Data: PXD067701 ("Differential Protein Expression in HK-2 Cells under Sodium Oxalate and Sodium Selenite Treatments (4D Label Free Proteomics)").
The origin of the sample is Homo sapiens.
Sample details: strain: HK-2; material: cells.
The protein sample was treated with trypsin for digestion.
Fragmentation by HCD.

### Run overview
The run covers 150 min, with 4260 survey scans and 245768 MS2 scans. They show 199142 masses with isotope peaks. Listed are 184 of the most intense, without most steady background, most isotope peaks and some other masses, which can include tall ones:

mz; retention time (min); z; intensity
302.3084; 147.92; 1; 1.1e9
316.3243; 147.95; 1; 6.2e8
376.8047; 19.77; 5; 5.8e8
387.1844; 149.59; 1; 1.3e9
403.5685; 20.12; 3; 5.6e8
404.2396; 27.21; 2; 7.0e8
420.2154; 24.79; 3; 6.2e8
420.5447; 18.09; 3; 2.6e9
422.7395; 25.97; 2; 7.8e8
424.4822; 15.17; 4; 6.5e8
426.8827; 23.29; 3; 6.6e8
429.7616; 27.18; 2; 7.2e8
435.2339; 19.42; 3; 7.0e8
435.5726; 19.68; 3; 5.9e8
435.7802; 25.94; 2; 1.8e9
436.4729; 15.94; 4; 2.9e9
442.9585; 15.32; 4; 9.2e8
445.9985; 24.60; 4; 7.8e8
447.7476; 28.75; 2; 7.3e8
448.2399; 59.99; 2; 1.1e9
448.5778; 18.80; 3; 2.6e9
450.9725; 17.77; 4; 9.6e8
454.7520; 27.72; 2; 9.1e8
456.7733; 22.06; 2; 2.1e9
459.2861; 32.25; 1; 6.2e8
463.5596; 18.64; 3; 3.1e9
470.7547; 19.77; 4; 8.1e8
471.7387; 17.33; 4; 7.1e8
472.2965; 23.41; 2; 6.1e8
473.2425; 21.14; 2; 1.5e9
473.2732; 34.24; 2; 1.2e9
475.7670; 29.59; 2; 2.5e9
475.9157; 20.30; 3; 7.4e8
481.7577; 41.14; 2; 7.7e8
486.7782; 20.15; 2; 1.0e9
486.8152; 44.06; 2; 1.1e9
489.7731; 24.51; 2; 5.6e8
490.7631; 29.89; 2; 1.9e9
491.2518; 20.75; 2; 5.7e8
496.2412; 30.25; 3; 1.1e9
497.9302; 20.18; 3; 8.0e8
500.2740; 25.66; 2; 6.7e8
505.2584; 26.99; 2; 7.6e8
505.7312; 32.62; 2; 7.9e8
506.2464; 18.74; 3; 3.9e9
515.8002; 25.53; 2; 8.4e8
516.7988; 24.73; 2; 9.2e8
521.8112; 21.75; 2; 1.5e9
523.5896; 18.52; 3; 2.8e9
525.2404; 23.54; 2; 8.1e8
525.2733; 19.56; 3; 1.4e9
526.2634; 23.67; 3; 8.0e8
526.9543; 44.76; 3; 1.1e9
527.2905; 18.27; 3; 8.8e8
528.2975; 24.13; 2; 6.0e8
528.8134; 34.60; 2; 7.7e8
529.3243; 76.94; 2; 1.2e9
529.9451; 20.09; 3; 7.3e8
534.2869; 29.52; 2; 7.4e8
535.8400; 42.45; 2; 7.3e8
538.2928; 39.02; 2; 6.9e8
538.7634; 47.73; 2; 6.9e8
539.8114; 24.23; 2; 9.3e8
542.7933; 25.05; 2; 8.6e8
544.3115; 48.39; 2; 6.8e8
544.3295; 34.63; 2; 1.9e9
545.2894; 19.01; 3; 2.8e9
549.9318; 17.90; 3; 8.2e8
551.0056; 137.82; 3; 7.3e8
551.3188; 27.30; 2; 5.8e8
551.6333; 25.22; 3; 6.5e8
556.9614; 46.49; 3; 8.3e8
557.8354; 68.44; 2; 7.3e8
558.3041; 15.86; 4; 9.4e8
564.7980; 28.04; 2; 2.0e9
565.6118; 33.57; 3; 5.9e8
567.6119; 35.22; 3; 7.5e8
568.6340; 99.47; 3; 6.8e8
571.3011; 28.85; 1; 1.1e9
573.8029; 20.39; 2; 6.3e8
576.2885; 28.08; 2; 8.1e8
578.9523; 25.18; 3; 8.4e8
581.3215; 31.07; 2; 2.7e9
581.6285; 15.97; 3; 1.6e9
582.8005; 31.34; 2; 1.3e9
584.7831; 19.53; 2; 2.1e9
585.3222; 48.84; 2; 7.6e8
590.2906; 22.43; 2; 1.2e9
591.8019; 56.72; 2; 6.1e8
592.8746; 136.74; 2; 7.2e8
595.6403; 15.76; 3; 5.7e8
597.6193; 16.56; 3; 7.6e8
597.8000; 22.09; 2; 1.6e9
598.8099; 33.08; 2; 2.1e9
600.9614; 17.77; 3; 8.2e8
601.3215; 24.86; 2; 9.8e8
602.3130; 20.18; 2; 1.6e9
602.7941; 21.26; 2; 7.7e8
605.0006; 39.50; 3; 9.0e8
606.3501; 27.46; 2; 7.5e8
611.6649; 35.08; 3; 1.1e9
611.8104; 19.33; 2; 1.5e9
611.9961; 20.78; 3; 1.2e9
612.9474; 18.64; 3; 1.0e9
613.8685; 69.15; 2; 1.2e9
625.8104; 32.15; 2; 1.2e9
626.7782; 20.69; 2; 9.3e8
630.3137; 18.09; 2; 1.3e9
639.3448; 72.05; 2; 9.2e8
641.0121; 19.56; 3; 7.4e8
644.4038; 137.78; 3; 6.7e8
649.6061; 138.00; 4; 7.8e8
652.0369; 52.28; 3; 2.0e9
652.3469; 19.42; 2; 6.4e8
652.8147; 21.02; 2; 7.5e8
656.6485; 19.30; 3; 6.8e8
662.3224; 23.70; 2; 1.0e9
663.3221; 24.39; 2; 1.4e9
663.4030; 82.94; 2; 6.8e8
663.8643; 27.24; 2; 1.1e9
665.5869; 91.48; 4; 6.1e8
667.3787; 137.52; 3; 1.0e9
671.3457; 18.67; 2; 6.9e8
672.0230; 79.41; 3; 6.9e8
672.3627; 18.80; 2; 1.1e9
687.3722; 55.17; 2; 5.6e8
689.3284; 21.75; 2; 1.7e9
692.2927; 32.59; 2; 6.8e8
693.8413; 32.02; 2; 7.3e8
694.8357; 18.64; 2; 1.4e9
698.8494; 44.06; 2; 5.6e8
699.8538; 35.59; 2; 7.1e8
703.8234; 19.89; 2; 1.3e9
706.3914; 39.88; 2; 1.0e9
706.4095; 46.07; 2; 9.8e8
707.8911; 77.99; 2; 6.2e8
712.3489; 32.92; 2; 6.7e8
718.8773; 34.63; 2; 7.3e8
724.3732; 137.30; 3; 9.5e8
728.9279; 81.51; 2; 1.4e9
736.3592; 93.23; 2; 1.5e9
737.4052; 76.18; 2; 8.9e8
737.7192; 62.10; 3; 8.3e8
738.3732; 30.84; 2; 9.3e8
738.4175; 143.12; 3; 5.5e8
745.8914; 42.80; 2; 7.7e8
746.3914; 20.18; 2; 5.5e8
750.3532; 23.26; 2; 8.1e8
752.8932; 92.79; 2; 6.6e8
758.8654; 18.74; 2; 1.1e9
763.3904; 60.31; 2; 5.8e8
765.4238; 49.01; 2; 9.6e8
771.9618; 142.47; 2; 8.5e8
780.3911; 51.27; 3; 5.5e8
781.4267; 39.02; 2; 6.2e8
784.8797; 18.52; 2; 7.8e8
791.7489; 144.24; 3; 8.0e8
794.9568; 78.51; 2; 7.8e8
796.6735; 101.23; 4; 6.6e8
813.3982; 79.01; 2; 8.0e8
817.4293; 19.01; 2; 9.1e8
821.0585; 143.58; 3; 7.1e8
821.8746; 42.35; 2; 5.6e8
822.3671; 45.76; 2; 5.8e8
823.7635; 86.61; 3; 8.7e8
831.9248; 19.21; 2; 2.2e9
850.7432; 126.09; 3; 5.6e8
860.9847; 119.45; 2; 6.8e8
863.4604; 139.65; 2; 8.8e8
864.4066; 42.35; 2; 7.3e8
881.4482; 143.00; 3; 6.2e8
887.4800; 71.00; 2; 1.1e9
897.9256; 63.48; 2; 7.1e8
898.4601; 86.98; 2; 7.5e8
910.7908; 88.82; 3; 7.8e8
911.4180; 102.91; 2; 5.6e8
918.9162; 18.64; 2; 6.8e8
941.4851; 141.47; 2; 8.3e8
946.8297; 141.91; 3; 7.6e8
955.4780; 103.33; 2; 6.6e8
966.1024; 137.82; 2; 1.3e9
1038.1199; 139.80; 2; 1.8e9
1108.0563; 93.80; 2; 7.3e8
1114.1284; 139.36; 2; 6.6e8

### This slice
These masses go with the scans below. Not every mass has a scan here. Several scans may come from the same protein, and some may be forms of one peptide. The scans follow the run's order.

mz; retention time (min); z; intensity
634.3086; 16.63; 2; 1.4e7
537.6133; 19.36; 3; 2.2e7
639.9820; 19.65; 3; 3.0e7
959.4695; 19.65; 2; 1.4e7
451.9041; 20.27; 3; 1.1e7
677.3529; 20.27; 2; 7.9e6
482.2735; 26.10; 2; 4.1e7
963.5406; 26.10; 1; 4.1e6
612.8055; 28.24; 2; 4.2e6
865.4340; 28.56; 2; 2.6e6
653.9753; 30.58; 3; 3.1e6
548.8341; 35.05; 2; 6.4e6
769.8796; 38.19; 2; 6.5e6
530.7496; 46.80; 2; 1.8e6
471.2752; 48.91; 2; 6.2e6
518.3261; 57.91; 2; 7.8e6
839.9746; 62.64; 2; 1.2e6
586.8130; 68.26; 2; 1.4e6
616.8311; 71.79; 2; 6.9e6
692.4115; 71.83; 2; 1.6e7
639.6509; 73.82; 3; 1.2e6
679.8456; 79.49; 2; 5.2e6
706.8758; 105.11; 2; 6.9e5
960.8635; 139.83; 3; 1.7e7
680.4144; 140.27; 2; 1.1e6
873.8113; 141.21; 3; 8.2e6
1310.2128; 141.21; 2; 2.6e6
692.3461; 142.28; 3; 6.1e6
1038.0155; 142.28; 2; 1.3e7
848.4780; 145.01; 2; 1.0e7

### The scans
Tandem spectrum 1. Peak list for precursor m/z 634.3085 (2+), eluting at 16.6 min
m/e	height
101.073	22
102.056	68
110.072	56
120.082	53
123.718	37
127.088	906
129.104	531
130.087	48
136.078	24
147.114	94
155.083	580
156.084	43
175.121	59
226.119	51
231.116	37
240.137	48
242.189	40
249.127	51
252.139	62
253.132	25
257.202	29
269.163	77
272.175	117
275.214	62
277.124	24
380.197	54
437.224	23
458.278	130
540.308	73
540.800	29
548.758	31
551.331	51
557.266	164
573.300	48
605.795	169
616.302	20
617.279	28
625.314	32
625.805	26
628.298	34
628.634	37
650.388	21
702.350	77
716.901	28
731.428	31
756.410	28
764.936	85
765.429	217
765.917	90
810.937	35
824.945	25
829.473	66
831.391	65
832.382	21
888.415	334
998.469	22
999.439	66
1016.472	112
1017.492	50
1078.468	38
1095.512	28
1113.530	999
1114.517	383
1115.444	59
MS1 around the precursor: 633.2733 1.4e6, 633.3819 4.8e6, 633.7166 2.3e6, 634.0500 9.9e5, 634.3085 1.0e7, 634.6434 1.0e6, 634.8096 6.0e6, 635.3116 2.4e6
Assigned peaks:
- y1, 175.121
- y2, 272.175
- y4, 458.278
- y5, 573.300
- y6, 702.350
- y7, 831.391
- y8, 888.415
- y9, 1016.472
- y10, 1113.530
- y10^2, 557.266
- y11^2, 605.795
- b2, 155.083
- b3, 252.139
- b4, 380.197
- b5, 437.224
- y9-H2O, 998.469
- y10-H2O, 1095.512
- y10-NH3^2, 548.758
- a2, 127.088
- int. PQ, 226.119
- imm(Q), 101.073
- imm(E), 102.056
First choice: GPPQGEEDSVPR (high)

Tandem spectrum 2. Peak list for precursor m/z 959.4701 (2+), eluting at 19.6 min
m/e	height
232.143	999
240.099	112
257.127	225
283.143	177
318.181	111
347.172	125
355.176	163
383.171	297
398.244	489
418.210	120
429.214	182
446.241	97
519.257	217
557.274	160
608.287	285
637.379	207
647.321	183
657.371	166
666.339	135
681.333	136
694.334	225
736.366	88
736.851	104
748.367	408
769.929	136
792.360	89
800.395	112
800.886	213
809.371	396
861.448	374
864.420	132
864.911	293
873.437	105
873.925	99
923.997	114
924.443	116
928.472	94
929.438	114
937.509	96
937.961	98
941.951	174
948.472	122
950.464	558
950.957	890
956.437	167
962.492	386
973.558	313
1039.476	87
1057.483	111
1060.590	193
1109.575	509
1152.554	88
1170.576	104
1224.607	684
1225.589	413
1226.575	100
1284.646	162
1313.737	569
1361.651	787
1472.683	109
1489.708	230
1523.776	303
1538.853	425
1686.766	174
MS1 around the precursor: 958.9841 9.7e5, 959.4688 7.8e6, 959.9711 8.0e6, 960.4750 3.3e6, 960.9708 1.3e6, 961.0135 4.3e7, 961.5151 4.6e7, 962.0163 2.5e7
Assigned peaks:
- y2, 232.143
- y3, 347.172
- y4, 418.210
- y5, 519.257
- y6, 647.321
- y7, 748.367
- y8, 861.448
- y9, 962.492
- y10, 1109.575
- y11, 1224.607
- y12, 1361.651
- y12^2, 681.333
- y13, 1489.708
- y15^2, 873.437
- b4, 429.214
- b5, 557.274
- b6, 694.334
- b7, 809.371
- b8, 956.437
- b9, 1057.483
- b10, 1170.576
- b15, 1686.766
- y13-NH3, 1472.683
- y13-H2O^2, 736.366
- y13-NH3^2, 736.851
- y14-H2O^2, 800.395
- y14-NH3^2, 800.886
- y15-H2O^2, 864.420
- y15-NH3^2, 864.911
- b3-H2O, 283.143
- b9-H2O, 1039.476
- b10-H2O, 1152.554
- a6, 666.339
- parent-H2O^2, 950.464
- parent-NH3^2, 950.957
- int. QQ, 257.127
First choice: ATQQQHDFTLTQTADGR (high)

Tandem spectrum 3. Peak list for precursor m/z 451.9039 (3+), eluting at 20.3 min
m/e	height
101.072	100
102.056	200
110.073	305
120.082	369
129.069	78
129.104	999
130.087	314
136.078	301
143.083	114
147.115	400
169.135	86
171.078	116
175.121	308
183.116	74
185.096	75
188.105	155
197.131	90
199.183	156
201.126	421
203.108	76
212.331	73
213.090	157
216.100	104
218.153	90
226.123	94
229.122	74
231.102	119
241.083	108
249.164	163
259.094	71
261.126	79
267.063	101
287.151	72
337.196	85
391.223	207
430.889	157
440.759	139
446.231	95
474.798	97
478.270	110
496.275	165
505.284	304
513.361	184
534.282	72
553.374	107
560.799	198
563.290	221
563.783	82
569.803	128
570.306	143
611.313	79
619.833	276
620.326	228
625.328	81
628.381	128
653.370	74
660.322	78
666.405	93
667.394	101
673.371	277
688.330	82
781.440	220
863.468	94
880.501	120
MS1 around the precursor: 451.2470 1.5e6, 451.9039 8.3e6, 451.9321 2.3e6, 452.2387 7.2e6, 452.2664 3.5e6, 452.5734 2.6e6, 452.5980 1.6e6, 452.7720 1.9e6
Assigned peaks:
- y1, 147.115
- y2, 218.153
- y4, 478.270
- y6, 781.440
- y6^2, 391.223
- y7, 880.501
- y7^2, 440.759
- y8^2, 505.284
- y9^2, 569.803
- y10^2, 620.326
- b2, 216.100
- y1-H2O, 129.104
- y1-NH3, 130.087
- y2-NH3, 201.126
- y8-H2O^2, 496.275
- y9-H2O^2, 560.799
- y10-H2O^2, 611.313
- a2, 188.105
- parent-NH3^3, 446.231
- int. EV, 229.122
- int. EE-H2O, 241.083
- int. EE, 259.094
- int. PY, 261.126
- imm(E), 102.056
- imm(F), 120.082
- imm(Y), 136.078
- y9^2+i, 570.306
First choice: NTEEVFRPYAK (high)

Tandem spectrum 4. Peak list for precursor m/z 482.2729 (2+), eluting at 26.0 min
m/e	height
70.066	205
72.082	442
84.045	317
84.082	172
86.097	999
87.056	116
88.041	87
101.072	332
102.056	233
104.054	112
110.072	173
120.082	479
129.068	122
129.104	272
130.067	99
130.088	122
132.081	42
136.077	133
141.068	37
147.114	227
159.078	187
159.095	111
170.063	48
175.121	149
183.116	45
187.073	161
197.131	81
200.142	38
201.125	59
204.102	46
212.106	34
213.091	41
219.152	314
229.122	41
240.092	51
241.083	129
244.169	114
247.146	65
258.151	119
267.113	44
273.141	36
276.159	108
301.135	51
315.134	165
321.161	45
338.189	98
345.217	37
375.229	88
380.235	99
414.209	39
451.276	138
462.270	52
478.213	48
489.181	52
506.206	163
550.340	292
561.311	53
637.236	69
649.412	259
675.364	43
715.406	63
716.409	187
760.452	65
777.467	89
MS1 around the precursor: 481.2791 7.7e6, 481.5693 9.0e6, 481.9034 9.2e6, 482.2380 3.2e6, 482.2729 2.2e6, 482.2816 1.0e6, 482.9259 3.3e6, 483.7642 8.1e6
Assigned peaks:
- y1, 175.121
- y2, 338.189
- y3, 451.276
- y4, 550.340
- y5, 649.412
- y6, 777.467
- b2, 187.073
- b3, 315.134
- b4, 414.209
- y2-NH3, 321.161
- y6-NH3, 760.452
- a1, 88.041
- a2, 159.078
- imm(V), 72.082
- imm(Q-NH3), 84.045
- imm(L/I), 86.097
- imm(Q), 101.072
- imm(Y), 136.077
First choice: DAQVVLYR (high)

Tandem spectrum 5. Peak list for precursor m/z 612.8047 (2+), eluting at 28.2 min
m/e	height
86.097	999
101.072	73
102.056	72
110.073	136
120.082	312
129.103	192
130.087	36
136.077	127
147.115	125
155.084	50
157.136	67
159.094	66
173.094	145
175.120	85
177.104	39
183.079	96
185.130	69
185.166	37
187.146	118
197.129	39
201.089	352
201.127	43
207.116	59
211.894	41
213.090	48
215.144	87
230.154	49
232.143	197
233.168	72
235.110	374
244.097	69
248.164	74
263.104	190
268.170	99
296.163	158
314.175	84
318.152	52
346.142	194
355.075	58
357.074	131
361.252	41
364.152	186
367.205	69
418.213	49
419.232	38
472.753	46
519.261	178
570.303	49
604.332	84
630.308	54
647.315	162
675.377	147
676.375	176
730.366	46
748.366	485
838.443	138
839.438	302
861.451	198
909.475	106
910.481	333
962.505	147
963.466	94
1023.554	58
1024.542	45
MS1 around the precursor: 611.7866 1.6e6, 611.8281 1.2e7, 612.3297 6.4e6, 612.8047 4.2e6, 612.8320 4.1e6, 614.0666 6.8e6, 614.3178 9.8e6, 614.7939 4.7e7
Compared with scan 2, this peptide measures about 693.33 Da lighter. The peaks in common include that scan's y2, y4, y5, y6, y7, y8 and y9. Shifted by that mass: that scan's b8 to 263.104 (b2 here), b9 to 364.152 (b3 here).
Assigned peaks:
- y1, 175.120
- y2, 232.143
- y4, 418.213
- y5, 519.261
- y6, 647.315
- y7, 748.366
- y8, 861.451
- y9, 962.505
- b2, 263.104
- b3, 364.152
- y7-H2O, 730.366
- y9-H2O^2, 472.753
- b3-H2O, 346.142
- a2, 235.110
- int. TA-H2O, 155.084
- int. TA, 173.094
- int. ADG, 244.097
- imm(L/I), 86.097
- imm(Q), 101.072
- imm(F), 120.082
First choice: DFTLTQTADGR (high)

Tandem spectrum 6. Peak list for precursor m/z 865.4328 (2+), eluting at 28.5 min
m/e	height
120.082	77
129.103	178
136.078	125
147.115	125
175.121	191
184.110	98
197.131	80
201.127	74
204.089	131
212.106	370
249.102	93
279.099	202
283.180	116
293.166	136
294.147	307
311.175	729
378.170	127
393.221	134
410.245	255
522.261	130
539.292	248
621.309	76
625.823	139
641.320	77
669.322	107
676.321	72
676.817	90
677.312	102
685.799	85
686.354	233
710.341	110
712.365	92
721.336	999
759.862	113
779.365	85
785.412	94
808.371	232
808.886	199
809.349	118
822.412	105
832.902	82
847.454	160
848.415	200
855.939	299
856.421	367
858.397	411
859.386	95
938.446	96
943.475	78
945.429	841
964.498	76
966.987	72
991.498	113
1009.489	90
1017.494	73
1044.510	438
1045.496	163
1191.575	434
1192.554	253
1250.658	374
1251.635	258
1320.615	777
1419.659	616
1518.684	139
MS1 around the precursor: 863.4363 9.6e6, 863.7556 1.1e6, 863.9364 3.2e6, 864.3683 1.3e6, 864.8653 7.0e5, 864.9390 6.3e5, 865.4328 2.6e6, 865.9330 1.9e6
Assigned peaks:
- y1, 175.121
- y6, 721.336
- y7, 858.397
- y8, 945.429
- y9, 1044.510
- y10, 1191.575
- y11, 1320.615
- y12, 1419.659
- y12^2, 710.341
- b2, 212.106
- b3, 311.175
- b4, 410.245
- b5, 539.292
- b6, 686.354
- b7, 785.412
- b3-H2O, 293.166
- b3-NH3, 294.147
- b4-NH3, 393.221
- b5-NH3, 522.261
- b6-NH3, 669.322
- b9-H2O, 991.498
- a2, 184.110
- a3, 283.180
- parent-H2O^2, 856.421
- int. PV, 197.131
- imm(F), 120.082
First choice: NPVVEFVSHPSTTC[Carbamidomethyl]R (high)

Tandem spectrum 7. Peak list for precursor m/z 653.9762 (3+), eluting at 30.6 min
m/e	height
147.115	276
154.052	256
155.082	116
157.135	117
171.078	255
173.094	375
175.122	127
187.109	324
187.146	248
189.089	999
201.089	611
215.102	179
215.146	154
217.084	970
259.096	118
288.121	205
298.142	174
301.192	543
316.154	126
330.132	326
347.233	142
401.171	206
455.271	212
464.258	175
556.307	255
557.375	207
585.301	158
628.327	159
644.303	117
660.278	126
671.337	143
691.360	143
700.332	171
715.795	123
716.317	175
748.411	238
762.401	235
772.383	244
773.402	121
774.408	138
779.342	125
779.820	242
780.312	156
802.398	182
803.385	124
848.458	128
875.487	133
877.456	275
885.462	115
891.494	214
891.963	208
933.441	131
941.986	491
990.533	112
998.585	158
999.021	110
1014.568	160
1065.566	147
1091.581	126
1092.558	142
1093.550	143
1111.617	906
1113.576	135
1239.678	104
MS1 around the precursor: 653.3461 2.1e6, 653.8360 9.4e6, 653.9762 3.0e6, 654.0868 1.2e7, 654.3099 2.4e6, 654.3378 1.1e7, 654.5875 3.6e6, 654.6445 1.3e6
Assigned peaks:
- y1, 175.122
- y4, 585.301
- y5, 700.332
- y10^2, 660.278
- y11-NH3^2, 715.795
- y12-NH3^2, 779.820
First choice: LGTIQQC[Carbamidomethyl]C[Carbamidomethyl]DAIDHLC[Carbamidomethyl]R (low)

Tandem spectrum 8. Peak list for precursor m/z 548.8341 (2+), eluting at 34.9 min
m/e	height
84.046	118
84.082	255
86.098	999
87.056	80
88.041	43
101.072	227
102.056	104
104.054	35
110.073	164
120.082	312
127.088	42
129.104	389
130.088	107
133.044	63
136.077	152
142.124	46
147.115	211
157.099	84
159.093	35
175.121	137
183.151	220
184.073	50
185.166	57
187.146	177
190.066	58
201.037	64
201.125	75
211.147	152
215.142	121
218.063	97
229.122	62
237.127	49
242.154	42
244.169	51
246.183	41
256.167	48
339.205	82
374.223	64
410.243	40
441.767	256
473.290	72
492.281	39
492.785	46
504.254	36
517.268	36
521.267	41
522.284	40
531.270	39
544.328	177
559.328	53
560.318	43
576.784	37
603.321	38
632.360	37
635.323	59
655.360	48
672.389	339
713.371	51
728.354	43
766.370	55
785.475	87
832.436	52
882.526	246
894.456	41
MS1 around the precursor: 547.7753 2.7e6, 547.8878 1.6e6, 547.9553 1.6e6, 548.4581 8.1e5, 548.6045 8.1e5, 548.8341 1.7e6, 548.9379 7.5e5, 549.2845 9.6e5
Assigned peaks:
- y1, 175.121
- y3, 374.223
- y4, 473.290
- y5, 544.328
- y6, 672.389
- y7, 785.475
- y8, 882.526
- y8^2, 441.767
- b2, 215.142
- y6-NH3, 655.360
- a2, 187.146
- int. AVA, 242.154
- int. PLQ, 339.205
- int. PLQA, 410.243
- imm(Q-NH3), 84.046
- imm(L/I), 86.098
- imm(Q), 101.072
First choice: ITPLQAVAQR (high)

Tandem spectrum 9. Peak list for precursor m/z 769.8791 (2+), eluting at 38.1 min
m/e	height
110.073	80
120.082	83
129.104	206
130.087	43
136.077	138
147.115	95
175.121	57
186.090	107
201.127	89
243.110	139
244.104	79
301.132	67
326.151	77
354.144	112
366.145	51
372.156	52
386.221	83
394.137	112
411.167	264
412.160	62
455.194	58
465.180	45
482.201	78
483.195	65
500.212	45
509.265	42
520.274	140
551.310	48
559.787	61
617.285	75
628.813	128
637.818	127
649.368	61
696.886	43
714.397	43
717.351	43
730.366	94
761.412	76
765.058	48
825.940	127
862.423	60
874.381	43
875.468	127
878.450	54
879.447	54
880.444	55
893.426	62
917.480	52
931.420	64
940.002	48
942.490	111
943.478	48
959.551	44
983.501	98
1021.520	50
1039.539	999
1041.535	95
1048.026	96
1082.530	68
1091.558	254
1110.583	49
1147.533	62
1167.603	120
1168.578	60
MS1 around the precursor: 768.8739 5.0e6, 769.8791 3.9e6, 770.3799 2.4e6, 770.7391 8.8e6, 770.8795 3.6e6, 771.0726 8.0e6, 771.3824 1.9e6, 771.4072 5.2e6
Assigned peaks:
- y1, 147.115
- y5, 714.397
- y7, 942.490
- y8, 1039.539
- y8^2, 520.274
- y9, 1110.583
- y10, 1167.603
- b4, 372.156
- b6, 500.212
- y1-H2O, 129.104
- y1-NH3, 130.087
- b4-H2O, 354.144
- b5-H2O, 411.167
- b6-H2O, 482.201
- b6-NH3, 483.195
- int. GGQ, 243.110
- int. PPMYQ, 617.285
- int. PPMYQL, 730.366
- imm(Y), 136.077
First choice: EGGQGAPPMYQLYK (fairly high)

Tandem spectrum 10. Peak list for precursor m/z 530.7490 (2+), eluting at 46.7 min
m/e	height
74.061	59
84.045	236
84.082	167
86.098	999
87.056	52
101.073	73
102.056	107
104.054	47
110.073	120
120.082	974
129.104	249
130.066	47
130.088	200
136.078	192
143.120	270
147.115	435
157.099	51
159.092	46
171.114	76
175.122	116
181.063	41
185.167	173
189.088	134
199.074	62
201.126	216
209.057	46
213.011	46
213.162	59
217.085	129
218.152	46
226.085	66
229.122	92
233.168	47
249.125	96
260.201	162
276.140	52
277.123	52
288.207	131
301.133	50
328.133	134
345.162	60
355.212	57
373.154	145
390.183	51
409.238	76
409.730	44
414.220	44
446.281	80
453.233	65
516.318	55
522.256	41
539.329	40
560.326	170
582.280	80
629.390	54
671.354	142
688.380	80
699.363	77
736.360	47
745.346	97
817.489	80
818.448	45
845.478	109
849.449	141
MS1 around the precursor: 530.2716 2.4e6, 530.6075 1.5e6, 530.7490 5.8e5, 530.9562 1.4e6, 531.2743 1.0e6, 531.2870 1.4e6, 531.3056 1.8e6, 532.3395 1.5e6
Assigned peaks:
- y1, 175.122
- y3, 453.233
- y4, 582.280
- y5, 745.346
- b2, 217.085
- b2-H2O, 199.074
- a1, 102.056
- a2, 189.088
- imm(E-H2O), 84.045
- imm(M), 104.054
- imm(F), 120.082
- imm(Y), 136.078
First choice: ESVYEMFR (medium)

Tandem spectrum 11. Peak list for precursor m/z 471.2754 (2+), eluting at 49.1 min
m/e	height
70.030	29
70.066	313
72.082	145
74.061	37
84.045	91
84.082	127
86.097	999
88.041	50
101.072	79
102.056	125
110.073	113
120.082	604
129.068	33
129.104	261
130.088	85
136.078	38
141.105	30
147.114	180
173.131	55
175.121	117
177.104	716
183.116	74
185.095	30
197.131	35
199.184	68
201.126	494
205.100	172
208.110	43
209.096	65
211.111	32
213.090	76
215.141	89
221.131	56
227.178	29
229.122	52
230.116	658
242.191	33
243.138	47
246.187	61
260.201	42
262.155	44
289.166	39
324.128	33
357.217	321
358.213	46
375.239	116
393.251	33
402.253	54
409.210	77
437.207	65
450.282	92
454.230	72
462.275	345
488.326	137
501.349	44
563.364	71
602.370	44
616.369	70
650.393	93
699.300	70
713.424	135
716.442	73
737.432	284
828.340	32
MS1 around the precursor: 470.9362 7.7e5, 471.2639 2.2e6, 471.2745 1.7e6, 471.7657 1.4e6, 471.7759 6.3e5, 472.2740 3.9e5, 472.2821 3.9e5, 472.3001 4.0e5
Assigned peaks:
- y1, 147.114
- y2, 260.201
- y4, 501.349
- y5, 616.369
- y6, 713.424
- y6^2, 357.217
- b2, 229.122
- y1-H2O, 129.104
- y1-NH3, 130.088
- y2-H2O, 242.191
- b2-H2O, 211.111
- a1, 88.041
- a2, 201.126
- parent-H2O^2, 462.275
- imm(P), 70.066
- imm(Q-NH3), 84.045
- imm(K-NH3), 84.082
- imm(L/I), 86.097
- imm(Q), 101.072
First choice: DLPDIQIK (medium)

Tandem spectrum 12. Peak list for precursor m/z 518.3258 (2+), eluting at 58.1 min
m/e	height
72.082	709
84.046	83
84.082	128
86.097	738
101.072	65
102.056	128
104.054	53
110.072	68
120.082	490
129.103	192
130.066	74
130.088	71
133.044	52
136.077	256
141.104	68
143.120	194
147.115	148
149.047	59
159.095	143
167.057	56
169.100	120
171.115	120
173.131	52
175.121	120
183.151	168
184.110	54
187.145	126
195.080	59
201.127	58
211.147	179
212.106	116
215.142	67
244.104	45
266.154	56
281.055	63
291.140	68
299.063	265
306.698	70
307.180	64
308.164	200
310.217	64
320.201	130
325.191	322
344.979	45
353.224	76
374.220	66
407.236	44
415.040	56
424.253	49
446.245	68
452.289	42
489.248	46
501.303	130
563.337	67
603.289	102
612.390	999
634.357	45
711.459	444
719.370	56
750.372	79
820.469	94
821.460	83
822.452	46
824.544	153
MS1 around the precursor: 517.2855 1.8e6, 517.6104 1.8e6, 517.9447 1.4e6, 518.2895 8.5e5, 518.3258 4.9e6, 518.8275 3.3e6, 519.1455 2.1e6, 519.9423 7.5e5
Assigned peaks:
- y1, 175.121
- y5, 612.390
- y5^2, 306.698
- y6, 711.459
- y7, 824.544
- b2, 212.106
- b3, 325.191
- b2-NH3, 195.080
- b3-H2O, 307.180
- b3-NH3, 308.164
- b4-NH3, 407.236
- a2, 184.110
- int. PI-CO, 183.151
- int. PI, 211.147
- int. PIV, 310.217
- imm(V), 72.082
- imm(L/I), 86.097
First choice: NPIVPLNIR (fairly high)

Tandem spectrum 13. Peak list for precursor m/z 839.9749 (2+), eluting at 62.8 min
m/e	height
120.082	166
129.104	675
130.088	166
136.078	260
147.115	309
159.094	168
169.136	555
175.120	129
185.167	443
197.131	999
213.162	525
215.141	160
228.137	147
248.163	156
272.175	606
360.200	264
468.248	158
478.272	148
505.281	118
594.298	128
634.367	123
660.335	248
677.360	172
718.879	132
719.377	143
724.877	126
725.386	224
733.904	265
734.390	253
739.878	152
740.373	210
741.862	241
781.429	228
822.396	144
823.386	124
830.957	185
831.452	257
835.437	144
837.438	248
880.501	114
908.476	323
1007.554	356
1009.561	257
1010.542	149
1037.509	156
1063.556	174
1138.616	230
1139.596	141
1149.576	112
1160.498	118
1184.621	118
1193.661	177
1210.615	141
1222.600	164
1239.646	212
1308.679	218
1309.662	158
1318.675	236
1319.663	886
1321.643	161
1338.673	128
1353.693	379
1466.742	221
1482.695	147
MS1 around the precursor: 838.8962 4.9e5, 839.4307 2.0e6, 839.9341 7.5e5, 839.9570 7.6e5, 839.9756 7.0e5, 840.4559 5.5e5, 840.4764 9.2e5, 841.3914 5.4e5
Compared with scan 3, this peptide measures about 325.25 Da heavier. Shared peaks include that scan's y1, y4, y6, y7 and y8^2.
Assigned peaks:
- y1, 147.115
- y4, 478.272
- y5, 634.367
- y6, 781.429
- y7, 880.501
- y8, 1009.561
- y8^2, 505.281
- y9, 1138.616
- y10, 1239.646
- y11, 1353.693
- y11^2, 677.360
- y12, 1466.742
- y12^2, 733.904
- b2, 213.162
- y1-H2O, 129.104
- y1-NH3, 130.088
- y10-NH3, 1222.600
- y12-H2O^2, 724.877
- y12-NH3^2, 725.386
- b10-NH3, 1184.621
- a2, 185.167
- parent-H2O^2, 830.957
- parent-NH3^2, 831.452
- imm(F), 120.082
- imm(Y), 136.078
First choice: LVINTEEVFRPYAK (high)

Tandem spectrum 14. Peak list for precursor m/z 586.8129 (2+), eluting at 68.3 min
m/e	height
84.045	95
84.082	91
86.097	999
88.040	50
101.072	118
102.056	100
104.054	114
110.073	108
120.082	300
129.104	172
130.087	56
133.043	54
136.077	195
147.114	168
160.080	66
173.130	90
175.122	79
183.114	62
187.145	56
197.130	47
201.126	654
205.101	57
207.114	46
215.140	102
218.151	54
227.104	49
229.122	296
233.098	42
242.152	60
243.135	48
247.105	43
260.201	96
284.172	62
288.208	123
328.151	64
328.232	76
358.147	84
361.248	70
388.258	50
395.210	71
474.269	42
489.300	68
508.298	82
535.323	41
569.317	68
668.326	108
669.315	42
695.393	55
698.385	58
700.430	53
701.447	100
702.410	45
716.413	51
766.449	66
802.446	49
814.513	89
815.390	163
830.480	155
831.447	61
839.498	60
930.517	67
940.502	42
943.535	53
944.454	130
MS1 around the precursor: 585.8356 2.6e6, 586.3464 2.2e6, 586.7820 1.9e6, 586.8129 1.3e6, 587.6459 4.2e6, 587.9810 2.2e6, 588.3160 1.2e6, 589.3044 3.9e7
Assigned peaks:
- y1, 147.114
- y2, 260.201
- y3, 388.258
- y4, 535.323
- y5, 698.385
- y7, 940.502
- b2, 233.098
- y1-H2O, 129.104
- y1-NH3, 130.087
- a2, 205.101
- imm(E-H2O), 84.045
- imm(K-NH3), 84.082
- imm(L/I), 86.097
- imm(Q), 101.072
- imm(E), 102.056
- imm(M), 104.054
- imm(F), 120.082
- imm(Y), 136.077
First choice: MTELYFQLK (fairly high)

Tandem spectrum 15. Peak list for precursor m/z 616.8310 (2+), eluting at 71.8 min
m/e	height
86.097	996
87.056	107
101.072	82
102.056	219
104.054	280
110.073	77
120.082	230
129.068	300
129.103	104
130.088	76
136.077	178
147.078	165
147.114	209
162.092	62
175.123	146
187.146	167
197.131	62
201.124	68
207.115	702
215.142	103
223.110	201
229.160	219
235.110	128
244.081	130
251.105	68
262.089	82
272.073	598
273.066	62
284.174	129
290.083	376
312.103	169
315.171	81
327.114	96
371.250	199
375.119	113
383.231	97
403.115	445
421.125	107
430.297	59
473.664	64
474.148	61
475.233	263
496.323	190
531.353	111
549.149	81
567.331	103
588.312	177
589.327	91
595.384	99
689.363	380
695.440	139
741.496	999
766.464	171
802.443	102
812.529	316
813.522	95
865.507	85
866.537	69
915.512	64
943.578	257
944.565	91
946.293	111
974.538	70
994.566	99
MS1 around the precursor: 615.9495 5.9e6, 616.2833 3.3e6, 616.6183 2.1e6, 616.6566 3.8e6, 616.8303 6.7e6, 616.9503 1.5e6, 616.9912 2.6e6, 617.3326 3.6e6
Assigned peaks:
- y1, 147.114
- y5, 531.353
- y7, 741.496
- y7^2, 371.250
- y8, 812.529
- y9, 943.578
- b2, 290.083
- b3, 421.125
- y1-H2O, 129.103
- y1-NH3, 130.088
- y2-NH3, 229.160
- b2-H2O, 272.073
- b3-H2O, 403.115
- b4-H2O, 474.148
- a1, 102.056
- a2, 262.089
- int. LT-CO, 187.146
- int. LT-H2O, 197.131
- int. LT, 215.142
- int. APLT, 383.231
- int. PLTALV, 595.384
- imm(L/I), 86.097
- imm(M), 104.054
First choice: EC[Carbamidomethyl]MAPLTALVK (high)

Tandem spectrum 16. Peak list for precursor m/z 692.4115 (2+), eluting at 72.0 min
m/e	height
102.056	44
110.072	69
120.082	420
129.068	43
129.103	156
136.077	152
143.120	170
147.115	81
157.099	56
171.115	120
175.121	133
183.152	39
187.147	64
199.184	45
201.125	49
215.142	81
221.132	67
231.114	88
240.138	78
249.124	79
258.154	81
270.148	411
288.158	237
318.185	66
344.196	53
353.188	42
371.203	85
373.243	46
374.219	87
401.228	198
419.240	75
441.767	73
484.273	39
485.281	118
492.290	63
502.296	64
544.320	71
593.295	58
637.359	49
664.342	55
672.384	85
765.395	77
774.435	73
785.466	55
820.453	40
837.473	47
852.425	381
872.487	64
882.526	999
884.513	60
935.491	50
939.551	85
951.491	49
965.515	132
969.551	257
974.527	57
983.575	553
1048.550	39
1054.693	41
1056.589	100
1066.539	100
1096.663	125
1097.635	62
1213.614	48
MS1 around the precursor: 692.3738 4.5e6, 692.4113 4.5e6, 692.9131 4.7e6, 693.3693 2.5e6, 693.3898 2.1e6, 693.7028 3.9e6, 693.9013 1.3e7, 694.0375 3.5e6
Against scan 8, this peptide measures about 287.15 Da heavier. Shared peaks include that scan's y1, y3, y5, y6, y7, y8 and y8^2. Moved by the same mass: scan 8's b2 to 502.296 (b5 here).
Assigned peaks:
- y1, 175.121
- y3, 374.219
- y5, 544.320
- y6, 672.384
- y7, 785.466
- y8, 882.526
- y8^2, 441.767
- y9, 983.575
- y9^2, 492.290
- y10, 1096.663
- b3, 288.158
- b5, 502.296
- b3-H2O, 270.148
First choice: SSLITPLQAVAQR (high)

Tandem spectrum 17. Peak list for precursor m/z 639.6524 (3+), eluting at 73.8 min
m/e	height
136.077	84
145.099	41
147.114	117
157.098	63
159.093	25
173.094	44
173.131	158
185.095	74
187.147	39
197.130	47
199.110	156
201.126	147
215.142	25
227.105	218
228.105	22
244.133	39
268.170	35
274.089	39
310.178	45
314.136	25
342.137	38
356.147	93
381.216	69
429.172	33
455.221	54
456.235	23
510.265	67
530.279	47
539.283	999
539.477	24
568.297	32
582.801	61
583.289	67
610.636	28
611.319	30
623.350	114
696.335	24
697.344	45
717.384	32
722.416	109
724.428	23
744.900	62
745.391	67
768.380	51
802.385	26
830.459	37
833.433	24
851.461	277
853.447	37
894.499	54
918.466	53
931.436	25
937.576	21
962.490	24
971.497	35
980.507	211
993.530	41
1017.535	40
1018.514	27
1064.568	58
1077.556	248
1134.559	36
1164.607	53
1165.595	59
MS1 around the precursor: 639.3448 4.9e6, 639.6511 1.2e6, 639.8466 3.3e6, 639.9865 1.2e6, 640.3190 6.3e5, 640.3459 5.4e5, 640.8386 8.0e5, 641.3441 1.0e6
Assigned peaks:
- y1, 147.114
- y3^2, 197.130
- y6, 724.428
- y8, 971.497
- y9, 1134.559
- y13^2, 802.385
- b2, 185.095
- b3, 314.136
- a2, 157.098
- imm(Y), 136.077
First choice: SPEDPEKYSC[Carbamidomethyl]FALFVK (low)

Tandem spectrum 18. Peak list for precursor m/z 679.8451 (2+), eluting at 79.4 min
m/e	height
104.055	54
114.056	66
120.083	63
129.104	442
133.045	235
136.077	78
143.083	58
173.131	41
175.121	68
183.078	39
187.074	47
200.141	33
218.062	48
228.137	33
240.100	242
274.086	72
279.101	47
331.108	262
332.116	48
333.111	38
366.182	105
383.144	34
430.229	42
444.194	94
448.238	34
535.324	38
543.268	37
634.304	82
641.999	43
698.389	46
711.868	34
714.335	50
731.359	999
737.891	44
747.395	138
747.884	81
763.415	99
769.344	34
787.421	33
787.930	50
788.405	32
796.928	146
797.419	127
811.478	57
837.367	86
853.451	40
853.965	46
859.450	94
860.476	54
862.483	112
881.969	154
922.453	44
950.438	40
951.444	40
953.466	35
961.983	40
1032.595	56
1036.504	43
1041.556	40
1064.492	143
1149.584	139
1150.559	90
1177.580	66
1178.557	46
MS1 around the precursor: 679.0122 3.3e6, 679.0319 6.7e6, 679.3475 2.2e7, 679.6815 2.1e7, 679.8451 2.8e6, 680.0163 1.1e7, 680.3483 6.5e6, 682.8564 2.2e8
Assigned peaks:
- y4, 535.324
- y5, 698.389
- y6, 811.478
- y8, 1041.556
- b2, 187.074
- y1-H2O, 129.104
- imm(M), 104.055
- imm(F), 120.083
- imm(Y), 136.077
First choice: EGMTELYFQLK (medium)

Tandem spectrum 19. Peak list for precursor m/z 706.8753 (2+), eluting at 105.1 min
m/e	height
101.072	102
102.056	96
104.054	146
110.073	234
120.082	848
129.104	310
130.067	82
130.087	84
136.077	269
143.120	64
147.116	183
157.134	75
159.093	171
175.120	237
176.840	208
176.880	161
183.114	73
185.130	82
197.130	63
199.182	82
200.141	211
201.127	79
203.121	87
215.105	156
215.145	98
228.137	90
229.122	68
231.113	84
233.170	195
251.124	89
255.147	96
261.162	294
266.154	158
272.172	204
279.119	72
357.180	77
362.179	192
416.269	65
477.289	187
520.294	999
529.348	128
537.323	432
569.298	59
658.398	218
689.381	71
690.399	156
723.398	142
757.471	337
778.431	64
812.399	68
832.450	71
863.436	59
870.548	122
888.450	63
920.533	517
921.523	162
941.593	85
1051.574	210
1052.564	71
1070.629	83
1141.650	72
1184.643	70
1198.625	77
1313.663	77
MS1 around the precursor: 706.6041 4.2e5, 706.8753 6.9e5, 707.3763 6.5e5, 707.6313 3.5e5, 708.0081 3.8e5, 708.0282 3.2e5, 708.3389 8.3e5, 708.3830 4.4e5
Assigned peaks:
- y1, 175.120
- y3, 416.269
- y4, 529.348
- y5, 658.398
- y6, 757.471
- y7, 920.533
- y8, 1051.574
- y9, 1198.625
- y10, 1313.663
- b2, 215.105
- b3, 362.179
- imm(Q), 101.072
- imm(E), 102.056
- imm(M), 104.054
- imm(F), 120.082
- imm(Y), 136.077
First choice: VDFMYVELIQR (high)

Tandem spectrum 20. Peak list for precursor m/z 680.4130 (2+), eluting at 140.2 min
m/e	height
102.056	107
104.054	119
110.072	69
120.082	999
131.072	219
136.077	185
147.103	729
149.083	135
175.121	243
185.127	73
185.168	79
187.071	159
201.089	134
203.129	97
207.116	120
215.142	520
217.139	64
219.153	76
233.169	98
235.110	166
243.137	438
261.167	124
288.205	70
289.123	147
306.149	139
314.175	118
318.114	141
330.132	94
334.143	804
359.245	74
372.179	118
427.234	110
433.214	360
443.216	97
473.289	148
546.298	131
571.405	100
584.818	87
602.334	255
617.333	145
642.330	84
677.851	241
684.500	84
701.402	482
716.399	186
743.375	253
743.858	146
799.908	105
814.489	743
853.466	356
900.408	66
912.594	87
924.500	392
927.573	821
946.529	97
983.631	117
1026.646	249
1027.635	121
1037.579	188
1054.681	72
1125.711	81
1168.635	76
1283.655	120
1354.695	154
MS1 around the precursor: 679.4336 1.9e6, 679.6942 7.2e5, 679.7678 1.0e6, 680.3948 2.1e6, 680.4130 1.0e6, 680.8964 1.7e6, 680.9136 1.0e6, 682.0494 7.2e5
Assigned peaks:
- y1, 175.121
- y2, 288.205
- y5, 571.405
- y8, 912.594
- y9, 983.631
- y10, 1054.681
- y11, 1125.711
- b2, 235.110
- b3, 306.149
- a2, 207.116
- imm(E), 102.056
- imm(Y), 136.077
First choice: YAAAAEVLGLILR (fairly high)

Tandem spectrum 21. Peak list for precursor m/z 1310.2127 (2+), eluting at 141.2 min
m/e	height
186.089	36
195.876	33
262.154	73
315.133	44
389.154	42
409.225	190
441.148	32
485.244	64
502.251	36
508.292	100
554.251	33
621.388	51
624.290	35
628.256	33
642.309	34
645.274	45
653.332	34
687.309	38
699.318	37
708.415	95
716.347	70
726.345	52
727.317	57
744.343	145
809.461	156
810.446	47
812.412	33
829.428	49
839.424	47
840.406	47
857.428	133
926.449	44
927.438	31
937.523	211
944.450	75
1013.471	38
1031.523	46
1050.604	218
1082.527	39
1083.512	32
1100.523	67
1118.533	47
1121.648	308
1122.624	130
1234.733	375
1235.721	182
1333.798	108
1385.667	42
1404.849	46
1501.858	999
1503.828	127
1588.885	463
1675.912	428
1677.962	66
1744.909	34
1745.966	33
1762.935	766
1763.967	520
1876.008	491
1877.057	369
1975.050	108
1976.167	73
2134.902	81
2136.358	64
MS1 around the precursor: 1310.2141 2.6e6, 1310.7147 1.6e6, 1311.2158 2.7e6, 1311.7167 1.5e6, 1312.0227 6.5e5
Assigned peaks:
- y2, 262.154
- y3, 409.225
- y4, 508.292
- y5, 621.388
- y6, 708.415
- y7, 809.461
- y8, 937.523
- y9, 1050.604
- y10, 1121.648
- y11, 1234.733
- y12, 1333.798
- y13, 1404.849
- b5, 485.244
- b6, 645.274
- b7, 744.343
- b8, 857.428
- b9, 944.450
- b11, 1118.533
- b14, 1385.667
- y17-NH3, 1745.966
- b6-NH3, 628.256
- b7-H2O, 726.345
- b7-NH3, 727.317
- b8-H2O, 839.424
- b8-NH3, 840.406
- b9-H2O, 926.449
- b9-NH3, 927.438
- b10-H2O, 1013.471
- b11-H2O, 1100.523
- a7, 716.347
- a8, 829.428
- int. GQ, 186.089
- int. GQE, 315.133
- int. EC[Carbamidomethyl]V, 389.154
First choice: GLGQEC[Carbamidomethyl]VLSSSPAVLALQTSLVFSR (high)

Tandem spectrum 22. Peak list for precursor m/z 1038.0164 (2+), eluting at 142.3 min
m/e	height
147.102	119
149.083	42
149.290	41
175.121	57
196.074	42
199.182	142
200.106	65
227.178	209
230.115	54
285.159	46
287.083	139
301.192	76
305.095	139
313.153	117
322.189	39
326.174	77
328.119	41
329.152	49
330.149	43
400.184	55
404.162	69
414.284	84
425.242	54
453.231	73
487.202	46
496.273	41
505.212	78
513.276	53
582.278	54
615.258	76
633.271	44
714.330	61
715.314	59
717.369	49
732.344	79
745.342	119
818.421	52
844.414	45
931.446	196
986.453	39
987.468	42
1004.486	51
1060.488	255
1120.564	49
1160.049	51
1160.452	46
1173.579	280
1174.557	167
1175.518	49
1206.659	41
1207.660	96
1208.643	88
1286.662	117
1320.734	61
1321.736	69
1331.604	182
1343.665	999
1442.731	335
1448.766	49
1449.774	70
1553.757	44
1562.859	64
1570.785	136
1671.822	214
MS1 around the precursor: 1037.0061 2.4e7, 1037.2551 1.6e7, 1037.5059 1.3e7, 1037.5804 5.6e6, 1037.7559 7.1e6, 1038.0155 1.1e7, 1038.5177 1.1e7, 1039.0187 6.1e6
Assigned peaks:
- y1, 175.121
- y2, 322.189
- y3, 453.231
- y4, 582.278
- y5, 745.342
- y6, 844.414
- y7, 931.446
- y8, 1060.488
- y9, 1173.579
- y10, 1286.662
- y11, 1343.665
- y12, 1442.731
- y13, 1570.785
- b3, 305.095
- b4, 404.162
- b5, 505.212
- b6, 633.271
- b7, 732.344
- y13-NH3, 1553.757
- b3-H2O, 287.083
- b5-H2O, 487.202
- b6-H2O, 615.258
- b7-H2O, 714.330
- b7-NH3, 715.314
- int. LL-CO, 199.182
- int. LL, 227.178
- int. TQ, 230.115
- int. QVG, 285.159
First choice: GSC[Carbamidomethyl]VTQVGLLESVYEMFR (high)

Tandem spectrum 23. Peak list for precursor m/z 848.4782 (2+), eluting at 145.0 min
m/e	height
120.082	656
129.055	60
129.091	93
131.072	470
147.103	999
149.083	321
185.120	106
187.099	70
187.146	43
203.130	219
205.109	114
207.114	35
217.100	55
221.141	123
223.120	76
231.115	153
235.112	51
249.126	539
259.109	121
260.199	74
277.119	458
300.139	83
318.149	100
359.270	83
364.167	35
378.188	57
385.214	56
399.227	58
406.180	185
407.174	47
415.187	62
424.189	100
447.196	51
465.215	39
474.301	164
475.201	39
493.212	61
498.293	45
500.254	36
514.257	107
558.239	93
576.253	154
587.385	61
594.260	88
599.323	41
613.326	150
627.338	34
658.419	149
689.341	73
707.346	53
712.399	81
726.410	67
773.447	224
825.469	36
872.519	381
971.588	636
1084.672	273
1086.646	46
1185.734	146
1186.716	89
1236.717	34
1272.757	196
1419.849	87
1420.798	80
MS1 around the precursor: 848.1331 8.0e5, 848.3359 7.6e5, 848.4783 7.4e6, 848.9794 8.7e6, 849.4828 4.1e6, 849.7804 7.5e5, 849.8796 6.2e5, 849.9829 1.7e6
Assigned peaks:
- y2, 260.199
- y3, 359.270
- y4, 474.301
- y5, 587.385
- y6, 658.419
- y7, 773.447
- y8, 872.519
- y9, 971.588
- y10, 1084.672
- y11, 1185.734
- y12, 1272.757
- b2, 277.119
- b3, 424.189
- b2-H2O, 259.109
- b3-H2O, 406.180
- b4-H2O, 493.212
- b5-H2O, 594.260
- b6-H2O, 707.346
- a2, 249.126
- int. FS-CO, 207.114
- int. FS-H2O, 217.100
- int. FS, 235.112
- int. VVDA, 385.214
- int. VDAI, 399.227
- int. DAID, 415.187
- imm(F), 120.082
First choice: EFFSTIVVDAIDVLK (high)

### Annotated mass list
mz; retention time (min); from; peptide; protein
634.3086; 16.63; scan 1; GPPQGEEDSVPR; PRKDC
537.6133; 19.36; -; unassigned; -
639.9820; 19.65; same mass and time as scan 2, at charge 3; ATQQQHDFTLTQTADGR; PRKDC
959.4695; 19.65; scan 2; ATQQQHDFTLTQTADGR; PRKDC
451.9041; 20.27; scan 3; NTEEVFRPYAK; PRKDC
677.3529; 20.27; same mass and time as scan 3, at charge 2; NTEEVFRPYAK; PRKDC
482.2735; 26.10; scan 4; DAQVVLYR; PRKDC
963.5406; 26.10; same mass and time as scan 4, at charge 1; DAQVVLYR; PRKDC
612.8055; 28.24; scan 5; DFTLTQTADGR; PRKDC
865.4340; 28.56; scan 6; NPVVEFVSHPSTTC[Carbamidomethyl]R; PRKDC
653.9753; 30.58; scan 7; LGTIQQC[Carbamidomethyl]C[Carbamidomethyl]DAIDHLC[Carbamidomethyl]R (only a guess); PRKDC, if the peptide is right
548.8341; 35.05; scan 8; ITPLQAVAQR; PRKDC
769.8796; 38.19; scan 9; EGGQGAPPMYQLYK; PRKDC
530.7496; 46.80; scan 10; ESVYEMFR (uncertain); PRKDC, if the peptide is right
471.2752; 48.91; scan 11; DLPDIQIK (uncertain); PRKDC, if the peptide is right
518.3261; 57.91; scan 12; NPIVPLNIR; PRKDC
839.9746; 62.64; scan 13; LVINTEEVFRPYAK; PRKDC
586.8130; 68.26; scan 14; MTELYFQLK; PRKDC
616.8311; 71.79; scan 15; EC[Carbamidomethyl]MAPLTALVK; PRKDC
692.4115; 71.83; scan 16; SSLITPLQAVAQR; PRKDC
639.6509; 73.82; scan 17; SPEDPEKYSC[Carbamidomethyl]FALFVK (only a guess); PRKDC, if the peptide is right
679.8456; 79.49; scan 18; EGMTELYFQLK (uncertain); PRKDC, if the peptide is right
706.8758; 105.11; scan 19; VDFMYVELIQR; PRKDC
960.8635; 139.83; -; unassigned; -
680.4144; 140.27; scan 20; YAAAAEVLGLILR; PRKDC
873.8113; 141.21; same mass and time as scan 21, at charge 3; GLGQEC[Carbamidomethyl]VLSSSPAVLALQTSLVFSR; PRKDC
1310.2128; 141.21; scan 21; GLGQEC[Carbamidomethyl]VLSSSPAVLALQTSLVFSR; PRKDC
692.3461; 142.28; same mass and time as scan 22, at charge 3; GSC[Carbamidomethyl]VTQVGLLESVYEMFR; PRKDC
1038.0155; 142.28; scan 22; GSC[Carbamidomethyl]VTQVGLLESVYEMFR; PRKDC
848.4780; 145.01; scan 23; EFFSTIVVDAIDVLK; PRKDC

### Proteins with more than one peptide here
- Scans 1, 2, 3, 4, 5, 6, 8, 9, 12, 13, 14, 15, 16, 19, 20, 21, 22 and 23: 18 peptides of DNA-dependent protein kinase catalytic subunit (PRKDC, P78527). These scans cover residues 37-61, 381-391, 950-963, 1789-1806, 1838-1852, 2092-2102, 2109-2120, 2135-2143, 2149-2162, 2316-2328, 2408-2416, 2456-2470, 2637-2653, 2766-2773 and 2788-2800 of its 4128 residues. Scans 7, 10, 11, 17 and 18 may belong here too.